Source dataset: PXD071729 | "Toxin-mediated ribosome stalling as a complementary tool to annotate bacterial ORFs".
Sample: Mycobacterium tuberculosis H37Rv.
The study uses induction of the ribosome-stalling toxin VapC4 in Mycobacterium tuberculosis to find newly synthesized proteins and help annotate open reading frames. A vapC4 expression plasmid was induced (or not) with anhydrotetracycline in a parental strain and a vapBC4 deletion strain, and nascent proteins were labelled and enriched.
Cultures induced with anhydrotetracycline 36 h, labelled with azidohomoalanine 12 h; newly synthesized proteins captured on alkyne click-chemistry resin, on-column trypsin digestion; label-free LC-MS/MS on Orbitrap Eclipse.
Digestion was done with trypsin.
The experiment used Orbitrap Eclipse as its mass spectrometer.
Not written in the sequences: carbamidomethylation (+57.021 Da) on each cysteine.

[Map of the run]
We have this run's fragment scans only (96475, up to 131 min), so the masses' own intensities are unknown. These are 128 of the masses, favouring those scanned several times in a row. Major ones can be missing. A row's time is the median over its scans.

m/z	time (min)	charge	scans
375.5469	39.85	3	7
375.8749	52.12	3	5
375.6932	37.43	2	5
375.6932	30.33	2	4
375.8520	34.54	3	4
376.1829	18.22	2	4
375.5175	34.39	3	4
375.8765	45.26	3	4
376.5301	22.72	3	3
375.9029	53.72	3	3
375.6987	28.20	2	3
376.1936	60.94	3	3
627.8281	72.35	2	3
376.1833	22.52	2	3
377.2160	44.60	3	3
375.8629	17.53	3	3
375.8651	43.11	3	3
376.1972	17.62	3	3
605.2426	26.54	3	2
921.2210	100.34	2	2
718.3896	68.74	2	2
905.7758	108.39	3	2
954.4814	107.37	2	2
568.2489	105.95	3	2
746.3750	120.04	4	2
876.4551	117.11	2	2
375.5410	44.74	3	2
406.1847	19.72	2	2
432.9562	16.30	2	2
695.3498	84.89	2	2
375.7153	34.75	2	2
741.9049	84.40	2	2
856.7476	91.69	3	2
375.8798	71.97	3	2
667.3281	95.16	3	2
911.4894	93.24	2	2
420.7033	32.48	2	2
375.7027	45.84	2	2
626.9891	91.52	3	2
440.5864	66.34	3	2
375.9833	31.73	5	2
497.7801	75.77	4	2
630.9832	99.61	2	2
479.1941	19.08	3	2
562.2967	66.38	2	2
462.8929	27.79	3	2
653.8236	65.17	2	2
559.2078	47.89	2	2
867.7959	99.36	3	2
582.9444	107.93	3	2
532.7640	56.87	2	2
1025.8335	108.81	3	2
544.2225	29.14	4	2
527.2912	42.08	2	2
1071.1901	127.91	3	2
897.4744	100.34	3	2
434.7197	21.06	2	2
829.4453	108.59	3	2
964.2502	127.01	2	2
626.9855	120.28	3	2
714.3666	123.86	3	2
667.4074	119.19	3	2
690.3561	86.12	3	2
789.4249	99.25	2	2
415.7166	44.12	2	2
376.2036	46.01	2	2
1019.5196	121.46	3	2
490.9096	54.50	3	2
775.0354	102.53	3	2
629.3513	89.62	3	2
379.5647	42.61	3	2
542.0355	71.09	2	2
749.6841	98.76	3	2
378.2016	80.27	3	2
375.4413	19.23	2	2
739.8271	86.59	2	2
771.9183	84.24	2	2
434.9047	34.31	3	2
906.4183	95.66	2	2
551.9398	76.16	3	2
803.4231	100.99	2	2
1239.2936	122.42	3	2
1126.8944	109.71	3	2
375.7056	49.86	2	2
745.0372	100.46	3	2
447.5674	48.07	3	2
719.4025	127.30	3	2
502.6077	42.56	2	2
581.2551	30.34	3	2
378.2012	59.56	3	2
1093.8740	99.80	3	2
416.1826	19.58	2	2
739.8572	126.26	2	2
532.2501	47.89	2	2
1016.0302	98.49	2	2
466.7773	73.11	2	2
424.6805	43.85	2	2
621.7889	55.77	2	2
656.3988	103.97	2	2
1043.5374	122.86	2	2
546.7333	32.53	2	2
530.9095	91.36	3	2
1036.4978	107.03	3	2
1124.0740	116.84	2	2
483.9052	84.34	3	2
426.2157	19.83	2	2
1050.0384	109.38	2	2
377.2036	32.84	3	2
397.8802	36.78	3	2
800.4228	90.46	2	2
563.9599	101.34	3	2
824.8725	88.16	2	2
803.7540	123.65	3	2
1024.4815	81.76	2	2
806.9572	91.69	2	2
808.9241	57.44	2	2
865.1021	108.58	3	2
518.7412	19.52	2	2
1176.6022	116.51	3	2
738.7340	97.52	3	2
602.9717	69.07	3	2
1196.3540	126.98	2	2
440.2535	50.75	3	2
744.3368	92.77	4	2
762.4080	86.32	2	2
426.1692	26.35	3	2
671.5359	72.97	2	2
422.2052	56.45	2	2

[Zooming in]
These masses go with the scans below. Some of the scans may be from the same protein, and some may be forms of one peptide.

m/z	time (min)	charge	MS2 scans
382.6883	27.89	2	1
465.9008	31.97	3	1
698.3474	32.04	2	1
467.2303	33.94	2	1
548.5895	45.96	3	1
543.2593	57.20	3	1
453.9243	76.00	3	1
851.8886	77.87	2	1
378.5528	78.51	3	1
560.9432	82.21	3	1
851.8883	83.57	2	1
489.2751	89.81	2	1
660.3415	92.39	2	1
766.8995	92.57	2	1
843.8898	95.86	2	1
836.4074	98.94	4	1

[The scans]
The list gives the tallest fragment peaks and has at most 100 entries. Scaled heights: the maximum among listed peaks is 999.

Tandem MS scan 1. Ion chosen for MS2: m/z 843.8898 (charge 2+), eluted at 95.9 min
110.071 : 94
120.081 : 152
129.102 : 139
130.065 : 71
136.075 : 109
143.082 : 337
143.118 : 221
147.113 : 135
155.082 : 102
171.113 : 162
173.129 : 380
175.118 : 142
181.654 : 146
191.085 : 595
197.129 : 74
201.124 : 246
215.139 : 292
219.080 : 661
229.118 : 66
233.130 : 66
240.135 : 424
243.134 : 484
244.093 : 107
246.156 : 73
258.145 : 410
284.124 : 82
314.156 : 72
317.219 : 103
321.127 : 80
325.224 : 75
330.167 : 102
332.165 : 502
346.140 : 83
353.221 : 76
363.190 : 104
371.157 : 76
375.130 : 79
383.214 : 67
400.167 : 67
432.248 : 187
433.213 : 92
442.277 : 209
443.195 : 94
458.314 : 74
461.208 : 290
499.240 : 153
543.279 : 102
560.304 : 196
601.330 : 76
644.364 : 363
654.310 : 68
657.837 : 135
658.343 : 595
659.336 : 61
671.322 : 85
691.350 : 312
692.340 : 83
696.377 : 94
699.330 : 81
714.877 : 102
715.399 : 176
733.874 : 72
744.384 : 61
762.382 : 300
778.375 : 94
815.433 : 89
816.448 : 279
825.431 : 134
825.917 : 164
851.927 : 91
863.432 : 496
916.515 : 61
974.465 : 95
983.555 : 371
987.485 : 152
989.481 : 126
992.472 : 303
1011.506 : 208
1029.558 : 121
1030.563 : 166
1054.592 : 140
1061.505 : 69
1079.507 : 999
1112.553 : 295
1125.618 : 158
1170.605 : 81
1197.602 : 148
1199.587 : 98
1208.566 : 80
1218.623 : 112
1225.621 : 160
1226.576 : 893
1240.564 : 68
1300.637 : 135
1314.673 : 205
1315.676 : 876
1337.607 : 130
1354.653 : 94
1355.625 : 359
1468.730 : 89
What each peak is: 147.113 y1, 317.219 y3, 432.248 y4, 560.304 y5, 691.350 y6, 762.382 y7, 863.432 y8, 992.472 y9, 1079.507 y10, 1226.576 y11, 1355.625 y12, 219.080 b2, 332.165 b3, 461.208 b4, 129.102 y1-H2O, 543.279 y5-NH3, 974.465 y9-H2O, 1061.505 y10-H2O, 1208.566 y11-H2O, 1337.607 y12-H2O, 314.156 b3-H2O, 443.195 b4-H2O, 191.085 a2, 433.213 a4, 120.081 immonium F
Top hit: SMLEFSETAMQDAVK
Chance of being right: 0.99
Protein: Cysteine--tRNA ligase (cysS, P9WFW1)
Apparently also in the isolation window: GISLPGMNVTAPALSEK (2+, m/z 842.95): 171.113 b2, 258.145 b3, 363.190 y3, 644.364 y6, 715.399 y7, 816.448 y8, 1029.558 y10, 1314.673 y13

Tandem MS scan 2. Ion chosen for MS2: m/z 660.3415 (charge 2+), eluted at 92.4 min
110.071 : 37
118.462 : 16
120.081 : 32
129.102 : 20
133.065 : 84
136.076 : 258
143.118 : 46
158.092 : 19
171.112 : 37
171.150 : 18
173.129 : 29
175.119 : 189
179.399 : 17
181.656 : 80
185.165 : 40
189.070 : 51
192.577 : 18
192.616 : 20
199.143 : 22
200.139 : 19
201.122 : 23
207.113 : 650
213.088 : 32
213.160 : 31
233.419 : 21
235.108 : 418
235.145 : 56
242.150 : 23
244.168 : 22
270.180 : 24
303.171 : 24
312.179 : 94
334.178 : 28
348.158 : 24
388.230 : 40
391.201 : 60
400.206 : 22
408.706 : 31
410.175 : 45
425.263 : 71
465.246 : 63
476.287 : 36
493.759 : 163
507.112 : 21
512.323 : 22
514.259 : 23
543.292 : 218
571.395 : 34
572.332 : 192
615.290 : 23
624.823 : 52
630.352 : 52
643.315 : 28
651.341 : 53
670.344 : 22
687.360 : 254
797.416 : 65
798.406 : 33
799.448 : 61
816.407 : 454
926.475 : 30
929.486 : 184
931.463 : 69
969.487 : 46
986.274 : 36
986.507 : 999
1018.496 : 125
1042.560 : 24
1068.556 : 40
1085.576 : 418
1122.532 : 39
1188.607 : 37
What each peak is: 175.119 y1, 312.179 y2, 425.263 y3, 572.332 y4, 687.360 y5, 816.407 y6, 408.706 y6(2+), 929.486 y7, 465.246 y7(2+), 986.507 y8, 493.759 y8(2+), 1085.576 y9, 543.292 y9(2+), 624.823 y10(2+), 235.108 b2, 334.178 b3, 391.201 b4, 158.092 y1-NH3, 969.487 y8-NH3, 1068.556 y9-NH3, 207.113 a2, 651.341 precursor-H2O(2+), 143.118 GL-CO internal, 171.112 GL internal, 110.071 immonium H, 120.081 immonium F, 136.076 immonium Y
Top hit: AYVGLEDFLHR
Chance of being right: 0.99
Protein: Cysteine--tRNA ligase (cysS, P9WFW1)

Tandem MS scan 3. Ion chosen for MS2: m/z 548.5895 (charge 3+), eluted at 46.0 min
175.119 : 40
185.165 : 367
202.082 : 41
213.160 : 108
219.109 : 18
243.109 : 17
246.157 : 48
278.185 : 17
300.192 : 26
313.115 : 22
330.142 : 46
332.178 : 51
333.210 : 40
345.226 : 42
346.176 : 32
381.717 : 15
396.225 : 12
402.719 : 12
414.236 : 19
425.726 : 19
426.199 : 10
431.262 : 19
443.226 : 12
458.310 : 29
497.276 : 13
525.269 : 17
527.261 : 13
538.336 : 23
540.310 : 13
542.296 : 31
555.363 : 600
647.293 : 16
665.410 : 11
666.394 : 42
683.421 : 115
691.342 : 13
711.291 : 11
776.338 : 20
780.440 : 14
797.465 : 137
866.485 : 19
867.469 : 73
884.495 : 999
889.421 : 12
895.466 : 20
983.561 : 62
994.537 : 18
What each peak is: 175.119 y1, 246.157 y2, 711.291 y6, 691.342 b6, 346.176 b6(2+), 402.719 b7(2+), 647.293 y6-CH4SO, 776.338 y7-CH4SO, 889.421 y8-CH4SO, 527.261 precursor-CH4SO(3+)
Top hit: GRPGWHLECSAM(+15.99)AR
Chance of being right: 0.90
Protein: Cysteine--tRNA ligase (cysS, P9WFW1)
Apparently also in the isolation window: LVSNQPIVAR (2+, m/z 548.83): 213.160 b2, 300.192 b3, 345.226 y3, 414.236 b4, 458.310 y4, 542.296 b5, 555.363 y5, 683.421 y6, 797.465 y7, 884.495 y8, 983.561 y9

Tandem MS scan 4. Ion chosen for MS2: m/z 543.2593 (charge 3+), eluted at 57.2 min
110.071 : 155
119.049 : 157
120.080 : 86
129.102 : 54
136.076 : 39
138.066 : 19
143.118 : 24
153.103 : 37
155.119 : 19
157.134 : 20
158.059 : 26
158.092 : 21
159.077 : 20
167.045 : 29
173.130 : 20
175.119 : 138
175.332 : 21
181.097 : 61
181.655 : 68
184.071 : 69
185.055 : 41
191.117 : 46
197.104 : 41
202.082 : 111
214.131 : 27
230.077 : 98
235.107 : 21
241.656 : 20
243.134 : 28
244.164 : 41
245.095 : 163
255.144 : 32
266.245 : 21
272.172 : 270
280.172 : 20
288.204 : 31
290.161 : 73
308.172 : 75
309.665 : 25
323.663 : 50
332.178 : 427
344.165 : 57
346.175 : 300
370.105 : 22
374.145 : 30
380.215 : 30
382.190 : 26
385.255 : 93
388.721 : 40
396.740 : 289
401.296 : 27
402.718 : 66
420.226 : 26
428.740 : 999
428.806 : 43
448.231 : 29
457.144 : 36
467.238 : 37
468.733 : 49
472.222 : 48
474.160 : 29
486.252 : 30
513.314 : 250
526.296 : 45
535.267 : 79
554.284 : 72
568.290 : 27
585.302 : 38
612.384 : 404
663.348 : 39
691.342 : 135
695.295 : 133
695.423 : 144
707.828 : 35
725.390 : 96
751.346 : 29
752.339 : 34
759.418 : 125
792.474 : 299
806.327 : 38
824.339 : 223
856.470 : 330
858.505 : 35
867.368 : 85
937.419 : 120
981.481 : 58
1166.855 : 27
Relative to scan 3, the neutral mass is about 15.99 Da lighter. Shared peaks include scan 3's b6, b6(2+), b7(2+) and y1. Shifted by that mass: scan 3's y6 to 695.295.
What each peak is: 175.119 y1, 448.231 y4, 535.267 y5, 695.295 y6, 824.339 y7, 937.419 y8, 707.828 y12(2+), 214.131 b2, 554.284 b5, 691.342 b6, 346.175 b6(2+), 402.718 b7(2+), 467.238 b8(2+), 158.092 y1-NH3, 806.327 y7-H2O, 197.104 b2-NH3, 663.348 a6, 110.071 immonium H
Top hit: GRPGWHLECSAMAR
Chance of being right: 0.99
Protein: Cysteine--tRNA ligase (cysS, P9WFW1)
Apparently also in the isolation window: NDPM(+15.99)VQIPR (2+, m/z 543.27): 230.077 b2, 272.172 y2, 385.255 y3, 513.314 y4, 612.384 y5, 759.418 y6, 856.470 y7

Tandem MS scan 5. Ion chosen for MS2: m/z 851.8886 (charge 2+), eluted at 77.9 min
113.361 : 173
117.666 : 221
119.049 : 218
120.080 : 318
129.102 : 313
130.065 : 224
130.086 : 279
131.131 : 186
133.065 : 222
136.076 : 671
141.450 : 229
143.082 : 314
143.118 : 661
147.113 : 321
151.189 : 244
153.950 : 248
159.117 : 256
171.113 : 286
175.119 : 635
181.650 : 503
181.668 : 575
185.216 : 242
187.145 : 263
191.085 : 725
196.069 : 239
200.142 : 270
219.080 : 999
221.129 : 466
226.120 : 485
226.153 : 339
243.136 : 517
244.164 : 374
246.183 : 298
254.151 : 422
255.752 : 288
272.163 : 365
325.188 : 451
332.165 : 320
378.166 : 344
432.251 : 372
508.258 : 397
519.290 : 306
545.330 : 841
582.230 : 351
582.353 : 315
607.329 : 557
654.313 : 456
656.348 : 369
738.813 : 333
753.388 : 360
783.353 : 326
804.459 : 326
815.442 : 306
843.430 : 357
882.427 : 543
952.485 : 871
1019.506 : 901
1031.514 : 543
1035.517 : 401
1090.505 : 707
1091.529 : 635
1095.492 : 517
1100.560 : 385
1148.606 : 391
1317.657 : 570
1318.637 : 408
Relative to scan 1, the neutral mass is about 16.00 Da heavier. The peaks in common include scan 1's b2, b3, y1 and y4. Shifted by that mass: scan 1's y10 to 1095.492.
What each peak is: 147.113 y1, 246.183 y2, 432.251 y4, 1095.492 y10, 219.080 b2, 332.165 b3, 129.102 y1-H2O, 130.086 y1-NH3, 191.085 a2, 120.080 immonium F
Top hit: SMLEFSETAM(+15.99)QDAVK
Chance of being right: 0.90
Protein: Cysteine--tRNA ligase (cysS, P9WFW1)
Apparently also in the isolation window: GITINIAHVEYQTDK (2+, m/z 851.45): 171.113 b2, 272.163 b3, 654.313 y5, 783.353 y6, 882.427 y7

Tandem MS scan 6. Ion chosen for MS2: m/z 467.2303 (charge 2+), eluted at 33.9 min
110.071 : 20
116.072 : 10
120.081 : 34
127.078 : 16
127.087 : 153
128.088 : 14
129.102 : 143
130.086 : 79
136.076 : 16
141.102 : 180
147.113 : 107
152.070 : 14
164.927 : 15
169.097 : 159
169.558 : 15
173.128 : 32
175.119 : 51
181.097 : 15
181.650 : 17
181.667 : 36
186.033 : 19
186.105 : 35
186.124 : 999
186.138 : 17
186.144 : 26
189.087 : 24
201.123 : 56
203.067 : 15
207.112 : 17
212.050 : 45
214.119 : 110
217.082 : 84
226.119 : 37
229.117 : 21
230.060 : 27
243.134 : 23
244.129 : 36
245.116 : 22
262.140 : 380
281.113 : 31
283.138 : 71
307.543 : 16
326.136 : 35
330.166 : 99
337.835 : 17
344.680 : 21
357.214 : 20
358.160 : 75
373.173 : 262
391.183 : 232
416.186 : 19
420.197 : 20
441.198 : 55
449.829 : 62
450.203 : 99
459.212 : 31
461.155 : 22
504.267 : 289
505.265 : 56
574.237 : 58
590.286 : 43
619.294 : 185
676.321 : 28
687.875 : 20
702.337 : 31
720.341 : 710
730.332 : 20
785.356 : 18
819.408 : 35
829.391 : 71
What each peak is: 147.113 y1, 262.140 y2, 391.183 y3, 504.267 y4, 619.294 y5, 720.341 y6, 819.408 y7, 214.119 b2, 129.102 y1-H2O, 130.086 y1-NH3, 244.129 y2-H2O, 245.116 y2-NH3, 373.173 y3-H2O, 702.337 y6-H2O, 186.124 a2, 173.128 VT-CO internal, 189.087 TD-CO internal, 201.123 VT internal, 217.082 TD internal, 229.117 DI internal, 243.134 IE internal, 330.166 TDI internal, 358.160 DIE internal, 459.212 TDIE internal
Top hit: NVTDIEDK
Chance of being right: 0.99
Protein: Cysteine--tRNA ligase (cysS, P9WFW1)

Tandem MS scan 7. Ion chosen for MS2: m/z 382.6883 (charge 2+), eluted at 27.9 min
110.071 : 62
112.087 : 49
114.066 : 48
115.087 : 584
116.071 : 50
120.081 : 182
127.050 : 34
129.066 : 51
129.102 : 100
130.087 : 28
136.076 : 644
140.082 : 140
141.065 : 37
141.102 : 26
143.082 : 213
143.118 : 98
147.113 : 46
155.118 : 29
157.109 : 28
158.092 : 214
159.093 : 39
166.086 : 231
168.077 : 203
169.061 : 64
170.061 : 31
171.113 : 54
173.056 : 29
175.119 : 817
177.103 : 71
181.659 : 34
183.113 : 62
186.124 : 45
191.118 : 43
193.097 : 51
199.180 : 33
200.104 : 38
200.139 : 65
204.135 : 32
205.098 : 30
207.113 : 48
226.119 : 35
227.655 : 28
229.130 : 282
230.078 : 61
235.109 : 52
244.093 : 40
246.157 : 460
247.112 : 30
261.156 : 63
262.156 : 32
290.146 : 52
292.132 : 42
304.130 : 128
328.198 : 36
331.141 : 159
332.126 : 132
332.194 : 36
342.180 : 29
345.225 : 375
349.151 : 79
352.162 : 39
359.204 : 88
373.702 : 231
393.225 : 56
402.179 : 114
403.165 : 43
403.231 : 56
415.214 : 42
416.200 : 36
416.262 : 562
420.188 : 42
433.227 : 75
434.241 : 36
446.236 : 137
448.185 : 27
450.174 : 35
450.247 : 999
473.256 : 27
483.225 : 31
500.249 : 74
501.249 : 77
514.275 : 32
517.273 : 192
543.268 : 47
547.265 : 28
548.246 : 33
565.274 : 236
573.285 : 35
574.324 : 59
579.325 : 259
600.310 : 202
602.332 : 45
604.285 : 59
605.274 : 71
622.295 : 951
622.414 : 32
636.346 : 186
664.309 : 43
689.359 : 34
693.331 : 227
What each peak is: 175.119 y1, 246.157 y2, 393.225 y3, 450.247 y4, 565.274 y5, 622.295 y6, 693.331 y7, 143.082 b2, 200.104 b3, 157.109 y1-H2O, 158.092 y1-NH3, 229.130 y2-NH3, 547.265 y5-H2O, 548.246 y5-NH3, 604.285 y6-H2O, 605.274 y6-NH3, 115.087 a2, 129.066 AG internal, 173.056 GD internal, 177.103 GF-CO internal, 205.098 GF internal, 230.078 GDG internal, 244.093 AGD internal, 112.087 immonium R-NH3, 120.081 immonium F
Top hit: AAGDGFAR
Chance of being right: 0.99
Protein: Cysteine--tRNA ligase (cysS, P9WFW1)
Apparently also in the isolation window: QGYAVAR (2+, m/z 382.71): 345.225 y3, 349.151 b3, 416.262 y4, 420.188 b4, 579.325 y5, 636.346 y6

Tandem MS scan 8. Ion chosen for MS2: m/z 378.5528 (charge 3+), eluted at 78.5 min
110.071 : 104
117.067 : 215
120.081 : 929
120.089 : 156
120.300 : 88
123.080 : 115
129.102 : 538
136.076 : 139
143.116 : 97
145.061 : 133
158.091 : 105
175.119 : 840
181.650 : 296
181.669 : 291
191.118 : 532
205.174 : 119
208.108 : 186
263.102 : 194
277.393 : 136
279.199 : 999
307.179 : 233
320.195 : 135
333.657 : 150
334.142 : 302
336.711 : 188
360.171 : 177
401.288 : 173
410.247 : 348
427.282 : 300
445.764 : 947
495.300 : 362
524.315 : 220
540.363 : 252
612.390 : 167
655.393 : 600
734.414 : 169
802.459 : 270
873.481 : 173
What each peak is: 175.119 y1, 279.199 y4(2+), 336.711 y5(2+), 410.247 y6(2+), 445.764 y7(2+), 495.300 y8(2+), 145.061 b2, 158.091 y1-NH3, 427.282 y3-NH3, 540.363 y4-NH3, 655.393 y5-NH3, 802.459 y6-NH3, 117.067 a2, 263.102 FD internal, 334.142 AFD internal, 120.081 immonium F
Top hit: SGVAFDILRR
Chance of being right: 0.99
Protein: Cysteine--tRNA ligase (cysS, P9WFW1)

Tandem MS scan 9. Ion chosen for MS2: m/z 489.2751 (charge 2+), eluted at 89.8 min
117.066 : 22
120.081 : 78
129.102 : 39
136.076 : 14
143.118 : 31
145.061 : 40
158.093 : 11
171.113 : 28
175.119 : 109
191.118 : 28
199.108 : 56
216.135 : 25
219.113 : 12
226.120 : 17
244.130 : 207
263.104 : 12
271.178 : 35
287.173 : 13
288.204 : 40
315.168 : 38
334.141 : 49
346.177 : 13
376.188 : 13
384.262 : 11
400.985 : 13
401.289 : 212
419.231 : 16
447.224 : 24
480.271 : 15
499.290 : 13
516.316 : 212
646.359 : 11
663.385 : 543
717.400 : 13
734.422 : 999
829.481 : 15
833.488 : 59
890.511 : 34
What each peak is: 175.119 y1, 288.204 y2, 401.289 y3, 516.316 y4, 663.385 y5, 734.422 y6, 833.488 y7, 890.511 y8, 145.061 b2, 244.130 b3, 315.168 b4, 158.093 y1-NH3, 271.178 y2-NH3, 384.262 y3-NH3, 499.290 y4-NH3, 646.359 y5-NH3, 717.400 y6-NH3, 226.120 b3-H2O, 117.066 a2, 216.135 a3, 287.173 a4, 480.271 precursor-H2O(2+), 143.118 VA-CO internal, 171.113 VA internal, 191.118 AF-CO internal, 219.113 AF internal, 263.104 FD internal, 334.141 AFD internal, 376.188 FDI internal, 447.224 AFDI internal, 120.081 immonium F
Top hit: SGVAFDILR
Chance of being right: 0.99
Protein: Cysteine--tRNA ligase (cysS, P9WFW1)

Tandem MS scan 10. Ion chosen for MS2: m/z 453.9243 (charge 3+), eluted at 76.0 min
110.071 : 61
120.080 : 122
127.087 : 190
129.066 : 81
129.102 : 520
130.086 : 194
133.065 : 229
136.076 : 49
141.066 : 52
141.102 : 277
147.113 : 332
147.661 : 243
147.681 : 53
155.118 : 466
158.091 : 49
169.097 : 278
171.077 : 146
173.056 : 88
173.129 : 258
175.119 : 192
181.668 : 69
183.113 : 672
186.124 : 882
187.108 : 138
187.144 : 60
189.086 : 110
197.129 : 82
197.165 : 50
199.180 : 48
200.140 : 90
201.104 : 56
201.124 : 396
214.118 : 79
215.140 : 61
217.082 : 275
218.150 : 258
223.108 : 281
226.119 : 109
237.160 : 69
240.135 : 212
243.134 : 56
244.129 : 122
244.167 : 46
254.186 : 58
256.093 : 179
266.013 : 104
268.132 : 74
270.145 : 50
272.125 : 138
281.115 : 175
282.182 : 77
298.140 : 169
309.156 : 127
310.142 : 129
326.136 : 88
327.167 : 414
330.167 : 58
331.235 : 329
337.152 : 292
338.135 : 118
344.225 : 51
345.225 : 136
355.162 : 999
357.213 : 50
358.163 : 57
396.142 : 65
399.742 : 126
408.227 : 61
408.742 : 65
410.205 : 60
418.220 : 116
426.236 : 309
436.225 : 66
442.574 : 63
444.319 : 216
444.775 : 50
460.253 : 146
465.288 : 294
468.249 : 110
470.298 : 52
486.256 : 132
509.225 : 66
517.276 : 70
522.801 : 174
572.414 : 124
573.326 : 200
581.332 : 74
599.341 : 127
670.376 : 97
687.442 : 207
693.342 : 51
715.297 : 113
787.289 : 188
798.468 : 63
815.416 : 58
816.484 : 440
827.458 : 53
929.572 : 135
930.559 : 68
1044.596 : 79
What each peak is: 147.113 y1, 218.150 y2, 331.235 y3, 444.319 y4, 572.414 y5, 687.442 y6, 344.225 y6(2+), 816.484 y7, 408.742 y7(2+), 929.572 y8, 465.288 y8(2+), 1044.596 y9, 522.801 y9(2+), 573.326 y10(2+), 214.118 b2, 129.102 y1-H2O, 130.086 y1-NH3, 200.140 y2-H2O, 201.124 y2-NH3, 798.468 y7-H2O, 399.742 y7-H2O(2+), 298.140 b3-NH3, 186.124 a2, 330.167 TDI internal, 357.213 DKI internal, 358.163 DIE internal, 470.298 DKIL internal, 486.256 IEDK internal
Top hit: NVTDIEDKILAK selected as M+1
Chance of being right: 0.99
Protein: Cysteine--tRNA ligase (cysS, P9WFW1)

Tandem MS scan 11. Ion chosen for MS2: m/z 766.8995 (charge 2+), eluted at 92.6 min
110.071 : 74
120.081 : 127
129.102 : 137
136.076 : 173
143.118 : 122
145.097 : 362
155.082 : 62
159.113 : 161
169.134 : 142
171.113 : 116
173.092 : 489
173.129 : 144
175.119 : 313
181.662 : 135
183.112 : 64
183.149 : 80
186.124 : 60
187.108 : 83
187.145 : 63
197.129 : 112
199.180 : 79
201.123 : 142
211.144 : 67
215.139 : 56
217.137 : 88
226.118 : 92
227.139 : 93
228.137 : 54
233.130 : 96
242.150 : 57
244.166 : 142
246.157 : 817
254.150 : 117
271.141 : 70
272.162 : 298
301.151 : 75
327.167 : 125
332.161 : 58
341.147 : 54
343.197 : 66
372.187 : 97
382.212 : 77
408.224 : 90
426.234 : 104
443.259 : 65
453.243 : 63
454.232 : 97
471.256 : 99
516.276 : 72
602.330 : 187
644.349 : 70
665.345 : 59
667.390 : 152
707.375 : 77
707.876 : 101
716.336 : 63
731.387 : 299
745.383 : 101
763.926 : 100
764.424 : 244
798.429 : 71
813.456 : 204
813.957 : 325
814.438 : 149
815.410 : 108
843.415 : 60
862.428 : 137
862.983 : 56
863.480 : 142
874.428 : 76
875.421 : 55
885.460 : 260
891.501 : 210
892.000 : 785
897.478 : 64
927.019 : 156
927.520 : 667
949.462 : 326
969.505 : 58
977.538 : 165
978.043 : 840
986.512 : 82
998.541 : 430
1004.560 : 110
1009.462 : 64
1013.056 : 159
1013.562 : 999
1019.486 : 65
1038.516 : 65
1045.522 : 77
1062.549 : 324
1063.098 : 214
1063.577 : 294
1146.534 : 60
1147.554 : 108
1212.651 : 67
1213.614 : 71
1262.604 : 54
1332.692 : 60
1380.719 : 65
What each peak is: 175.119 y1, 731.387 y6, 862.428 y7, 949.462 y8, 1062.549 y9, 201.123 b2, 372.187 b4, 471.256 b5, 667.390 y6-CH4SO, 798.429 y7-CH4SO, 885.460 y8-CH4SO, 998.541 y9-CH4SO, 1045.522 y9-NH3, 183.112 b2-H2O, 453.243 b5-H2O, 454.232 b5-NH3, 173.129 a2, 443.259 a5
Top hit: SLGNVLSMPAM(+15.99)LQR
Chance of being right: 0.90
Protein: Cysteine--tRNA ligase (cysS, P9WFW1)

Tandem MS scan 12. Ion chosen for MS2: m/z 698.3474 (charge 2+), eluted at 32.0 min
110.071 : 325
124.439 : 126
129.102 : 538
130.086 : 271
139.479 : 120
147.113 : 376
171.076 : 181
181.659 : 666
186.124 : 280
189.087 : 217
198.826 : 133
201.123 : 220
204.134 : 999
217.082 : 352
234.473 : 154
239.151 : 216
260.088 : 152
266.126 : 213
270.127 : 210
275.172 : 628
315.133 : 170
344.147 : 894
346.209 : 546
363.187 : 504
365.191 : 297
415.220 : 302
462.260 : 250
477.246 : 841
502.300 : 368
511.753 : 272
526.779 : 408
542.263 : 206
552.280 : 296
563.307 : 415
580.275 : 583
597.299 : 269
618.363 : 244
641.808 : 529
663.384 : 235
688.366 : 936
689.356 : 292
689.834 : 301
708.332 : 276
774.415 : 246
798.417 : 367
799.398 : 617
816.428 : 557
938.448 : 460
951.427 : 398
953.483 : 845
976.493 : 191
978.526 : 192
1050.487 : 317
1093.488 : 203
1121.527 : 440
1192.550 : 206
What each peak is: 147.113 y1, 204.134 y2, 275.172 y3, 346.209 y4, 502.300 y6, 688.366 y8, 816.428 y9, 953.483 y10, 477.246 y10(2+), 526.779 y11(2+), 641.808 y13(2+), 344.147 b3, 580.275 b5, 708.332 b6, 951.427 b9, 1050.487 b10, 1121.527 b11, 1192.550 b12, 129.102 y1-H2O, 130.086 y1-NH3, 186.124 y2-H2O, 798.417 y9-H2O, 799.398 y9-NH3, 201.123 a2, 552.280 a5, 689.834 precursor-NH3(2+), 266.126 HQ internal, 315.133 QGE internal, 110.071 immonium H
Top hit: IDDVHQGEGVAAGK
Chance of being right: 0.99
Protein: Cysteine--tRNA ligase (cysS, P9WFW1)
Apparently also in the isolation window: TDGNQKPDGNSGEQVTVTDK (3+, m/z 697.33): 217.082 b2, 363.187 y3, 462.260 y4, 563.307 y5, 976.493 y9

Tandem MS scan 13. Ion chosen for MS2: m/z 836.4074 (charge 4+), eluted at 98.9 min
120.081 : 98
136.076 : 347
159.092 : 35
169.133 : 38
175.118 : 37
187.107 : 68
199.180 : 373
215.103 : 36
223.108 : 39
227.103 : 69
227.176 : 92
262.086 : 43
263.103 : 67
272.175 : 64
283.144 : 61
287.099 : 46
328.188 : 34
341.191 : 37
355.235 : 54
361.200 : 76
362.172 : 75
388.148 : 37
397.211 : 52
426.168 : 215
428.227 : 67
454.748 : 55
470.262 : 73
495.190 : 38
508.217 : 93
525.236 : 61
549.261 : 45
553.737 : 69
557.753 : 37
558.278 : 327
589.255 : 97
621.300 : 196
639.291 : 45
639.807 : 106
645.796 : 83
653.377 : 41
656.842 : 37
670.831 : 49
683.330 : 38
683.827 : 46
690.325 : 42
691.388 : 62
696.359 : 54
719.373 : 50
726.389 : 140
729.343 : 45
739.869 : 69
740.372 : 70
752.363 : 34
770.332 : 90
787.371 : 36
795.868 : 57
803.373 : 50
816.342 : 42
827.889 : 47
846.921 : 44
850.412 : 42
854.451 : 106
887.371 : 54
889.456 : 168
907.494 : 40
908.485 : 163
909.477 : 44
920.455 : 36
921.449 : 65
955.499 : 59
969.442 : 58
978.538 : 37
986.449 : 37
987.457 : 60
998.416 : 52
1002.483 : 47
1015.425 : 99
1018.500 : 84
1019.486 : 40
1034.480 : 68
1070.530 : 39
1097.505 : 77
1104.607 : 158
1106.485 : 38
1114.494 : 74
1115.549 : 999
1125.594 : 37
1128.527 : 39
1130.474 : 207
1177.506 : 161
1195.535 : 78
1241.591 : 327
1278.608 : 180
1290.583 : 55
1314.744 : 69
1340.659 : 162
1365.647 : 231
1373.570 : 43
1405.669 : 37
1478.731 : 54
What each peak is: 341.191 y3, 428.227 y4, 726.389 y7, 889.456 y8, 1018.500 y9, 1115.549 y10, 558.278 y10(2+), 1278.608 y11, 639.807 y11(2+), 1365.647 y12, 683.330 y12(2+), 1478.731 y13, 739.869 y13(2+), 846.921 y15(2+), 920.455 y16(2+), 227.176 b2, 355.235 b3, 691.388 b7, 854.451 b8, 955.499 b9, 1241.591 b13, 621.300 b13(2+), 1340.659 b14, 670.831 b14(2+), 752.363 b15(2+), 1128.527 y20-H2O(2+), 199.180 a2, 187.107 DV-CO internal, 215.103 DV internal, 227.103 PE internal, 263.103 FD internal, 287.099 GGGD internal, 328.188 DVL internal, 362.172 FDV internal, 426.168 YFD internal, 525.236 DVYF internal, 120.081 immonium F, 136.076 immonium Y, 683.827 y12(2+) iso1, 740.372 y13(2+) iso1
Top hit: LIQAGHAYTGGGDVYFDVLSYPEYGQLSGHK
Chance of being right: 0.99
Protein: Cysteine--tRNA ligase (cysS, P9WFW1)

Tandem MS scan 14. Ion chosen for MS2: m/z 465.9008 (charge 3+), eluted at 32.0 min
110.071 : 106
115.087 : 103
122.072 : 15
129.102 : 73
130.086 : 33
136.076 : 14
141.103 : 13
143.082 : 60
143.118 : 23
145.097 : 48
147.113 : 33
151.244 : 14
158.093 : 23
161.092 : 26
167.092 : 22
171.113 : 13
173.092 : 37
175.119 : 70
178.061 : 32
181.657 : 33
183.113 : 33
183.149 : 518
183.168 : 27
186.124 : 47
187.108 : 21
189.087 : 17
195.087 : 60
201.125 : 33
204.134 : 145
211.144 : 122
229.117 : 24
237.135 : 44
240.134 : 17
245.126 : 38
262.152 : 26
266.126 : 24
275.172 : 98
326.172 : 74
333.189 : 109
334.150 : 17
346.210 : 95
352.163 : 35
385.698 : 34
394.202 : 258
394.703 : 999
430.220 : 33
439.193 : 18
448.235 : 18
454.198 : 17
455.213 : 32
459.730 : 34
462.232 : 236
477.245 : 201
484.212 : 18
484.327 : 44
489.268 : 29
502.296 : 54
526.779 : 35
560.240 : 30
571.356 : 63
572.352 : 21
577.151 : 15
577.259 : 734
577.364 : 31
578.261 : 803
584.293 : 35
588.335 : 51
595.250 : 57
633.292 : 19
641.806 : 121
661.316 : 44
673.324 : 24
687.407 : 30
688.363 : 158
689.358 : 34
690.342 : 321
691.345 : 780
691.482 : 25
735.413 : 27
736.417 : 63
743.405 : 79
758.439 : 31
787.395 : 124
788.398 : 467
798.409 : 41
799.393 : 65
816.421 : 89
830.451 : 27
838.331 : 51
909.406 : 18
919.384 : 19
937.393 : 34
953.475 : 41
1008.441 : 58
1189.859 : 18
The same neutral mass as scan 12, in a different charge state and at about the same time. The peaks in common include scan 12's y4, y6, y8, y9, y10, y10(2+), y11(2+) and y13(2+).
What each peak is: 147.113 y1, 204.134 y2, 275.172 y3, 346.210 y4, 502.296 y6, 688.363 y8, 816.421 y9, 953.475 y10, 477.245 y10(2+), 526.779 y11(2+), 584.293 y12(2+), 641.806 y13(2+), 229.117 b2, 129.102 y1-H2O, 130.086 y1-NH3, 186.124 y2-H2O, 187.108 y2-NH3, 798.409 y9-H2O, 799.393 y9-NH3, 633.292 y13-NH3(2+), 439.193 b8-NH3(2+), 201.125 a2, 110.071 immonium H
Top hit: IDDVHQGEGVAAGK
Chance of being right: 0.99
Protein: Cysteine--tRNA ligase (cysS, P9WFW1)
Apparently also in the isolation window: TAAVVAAEAK (2+, m/z 465.77): 173.092 b2, 489.268 y5, 588.335 y6, 687.407 y7, 758.439 y8

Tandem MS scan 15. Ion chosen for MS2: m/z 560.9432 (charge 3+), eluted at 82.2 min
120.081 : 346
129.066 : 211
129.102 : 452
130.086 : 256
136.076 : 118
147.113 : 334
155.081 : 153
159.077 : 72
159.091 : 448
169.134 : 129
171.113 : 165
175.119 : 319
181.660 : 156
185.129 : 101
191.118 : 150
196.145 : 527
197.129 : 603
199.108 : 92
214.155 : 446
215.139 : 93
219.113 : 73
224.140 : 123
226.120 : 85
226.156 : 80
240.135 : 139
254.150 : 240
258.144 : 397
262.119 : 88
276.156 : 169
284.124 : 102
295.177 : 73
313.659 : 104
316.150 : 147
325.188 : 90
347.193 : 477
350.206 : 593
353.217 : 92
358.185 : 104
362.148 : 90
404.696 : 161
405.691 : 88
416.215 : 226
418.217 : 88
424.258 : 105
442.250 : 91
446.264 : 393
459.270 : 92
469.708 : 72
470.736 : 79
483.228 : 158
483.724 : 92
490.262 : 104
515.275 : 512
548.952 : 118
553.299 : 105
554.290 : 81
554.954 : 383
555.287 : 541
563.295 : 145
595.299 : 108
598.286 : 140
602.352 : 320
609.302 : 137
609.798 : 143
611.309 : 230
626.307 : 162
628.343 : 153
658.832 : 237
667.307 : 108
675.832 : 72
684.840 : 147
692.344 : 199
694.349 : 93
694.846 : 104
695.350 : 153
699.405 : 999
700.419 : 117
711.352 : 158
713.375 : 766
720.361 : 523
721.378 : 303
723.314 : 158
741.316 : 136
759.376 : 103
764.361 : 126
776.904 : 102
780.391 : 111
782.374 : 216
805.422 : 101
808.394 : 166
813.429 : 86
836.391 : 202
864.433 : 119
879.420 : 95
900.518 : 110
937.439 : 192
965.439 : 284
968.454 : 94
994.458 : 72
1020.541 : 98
What each peak is: 175.119 y1, 418.217 y3, 515.275 y4, 258.144 y4(2+), 713.375 y6, 598.286 b6, 782.374 b8, 968.454 b9, 626.307 y11-H2O(2+), 226.120 b5-H2O(2+), 764.361 b8-H2O, 159.077 a2, 159.091 immonium W
Top hit: GEKPGEPSWPTPWGR
Chance of being right: 0.90
Protein: Cysteine--tRNA ligase (cysS, P9WFW1)

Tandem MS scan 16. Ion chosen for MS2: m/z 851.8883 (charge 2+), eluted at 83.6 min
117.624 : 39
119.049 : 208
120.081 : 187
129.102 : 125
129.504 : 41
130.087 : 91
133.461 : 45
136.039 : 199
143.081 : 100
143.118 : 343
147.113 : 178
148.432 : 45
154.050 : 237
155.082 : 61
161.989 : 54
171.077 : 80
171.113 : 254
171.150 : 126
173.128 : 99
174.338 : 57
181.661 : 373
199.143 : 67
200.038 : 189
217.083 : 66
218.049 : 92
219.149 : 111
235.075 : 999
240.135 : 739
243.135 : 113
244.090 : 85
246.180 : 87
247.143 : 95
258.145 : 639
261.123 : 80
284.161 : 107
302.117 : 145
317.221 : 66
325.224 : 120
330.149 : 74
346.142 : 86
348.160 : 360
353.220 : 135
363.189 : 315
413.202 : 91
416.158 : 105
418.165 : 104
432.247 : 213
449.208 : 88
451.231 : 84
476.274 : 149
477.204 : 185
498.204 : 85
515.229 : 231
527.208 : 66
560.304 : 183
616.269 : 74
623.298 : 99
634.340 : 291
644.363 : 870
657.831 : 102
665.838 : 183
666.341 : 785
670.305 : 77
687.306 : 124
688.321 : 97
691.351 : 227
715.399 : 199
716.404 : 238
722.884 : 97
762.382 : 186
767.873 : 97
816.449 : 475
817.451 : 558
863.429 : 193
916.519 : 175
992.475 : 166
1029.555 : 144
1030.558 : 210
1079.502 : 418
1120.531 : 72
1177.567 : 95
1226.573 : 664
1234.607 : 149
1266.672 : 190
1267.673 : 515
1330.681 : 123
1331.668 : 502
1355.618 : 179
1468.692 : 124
The same precursor as scan 5, but 6 min later. A modification may sit on another residue here, which would move the fragments between the two sites. Shared peaks include that scan's y1, y2 and y4.
What each peak is: 147.113 y1, 246.180 y2, 317.221 y3, 432.247 y4, 560.304 y5, 691.351 y6, 762.382 y7, 863.429 y8, 992.475 y9, 1079.502 y10, 1226.573 y11, 1355.618 y12, 1468.692 y13, 235.075 b2, 348.160 b3, 477.204 b4, 129.102 y1-H2O, 130.087 y1-NH3, 171.077 b2-CH4SO, 284.161 b3-CH4SO, 330.149 b3-H2O, 413.202 b4-CH4SO, 449.208 a4, 120.081 immonium F
Top hit: SM(+15.99)LEFSETAMQDAVK
Chance of being right: 0.99
Protein: Cysteine--tRNA ligase (cysS, P9WFW1)
Apparently also in the isolation window: GISLPGM(+15.99)NVTAPALSEK (2+, m/z 850.95): 171.113 b2, 258.145 b3, 363.189 y3, 476.274 y4, 644.363 y6, 715.399 y7, 816.449 y8, 1029.555 y10

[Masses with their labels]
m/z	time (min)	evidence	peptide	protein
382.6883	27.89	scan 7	AAGDGFAR	cysS
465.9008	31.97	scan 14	IDDVHQGEGVAAGK	cysS
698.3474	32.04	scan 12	IDDVHQGEGVAAGK	cysS
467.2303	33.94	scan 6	NVTDIEDK	cysS
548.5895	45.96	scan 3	GRPGWHLECSAM(+15.99)AR	cysS
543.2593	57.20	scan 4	GRPGWHLECSAMAR	cysS
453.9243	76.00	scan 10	NVTDIEDKILAK selected as M+1	cysS
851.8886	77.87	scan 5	SMLEFSETAM(+15.99)QDAVK	cysS
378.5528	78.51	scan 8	SGVAFDILRR	cysS
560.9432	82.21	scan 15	GEKPGEPSWPTPWGR	cysS
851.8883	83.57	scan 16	SM(+15.99)LEFSETAMQDAVK	cysS
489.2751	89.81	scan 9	SGVAFDILR	cysS
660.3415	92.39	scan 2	AYVGLEDFLHR	cysS
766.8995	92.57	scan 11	SLGNVLSMPAM(+15.99)LQR	cysS
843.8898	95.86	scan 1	SMLEFSETAMQDAVK	cysS
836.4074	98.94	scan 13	LIQAGHAYTGGGDVYFDVLSYPEYGQLSGHK	cysS

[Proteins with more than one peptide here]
- Scans 1, 2, 3, 4, 5, 6, 7, 8, 9, 10, 11, 12, 13, 14, 15 and 16: 12 peptides of Cysteine--tRNA ligase (cysS, P9WFW1). These scans cover residues 48-57, 71-82, 133-177, 188-216, 246-253, 271-284 and 301-326 of its 469 residues.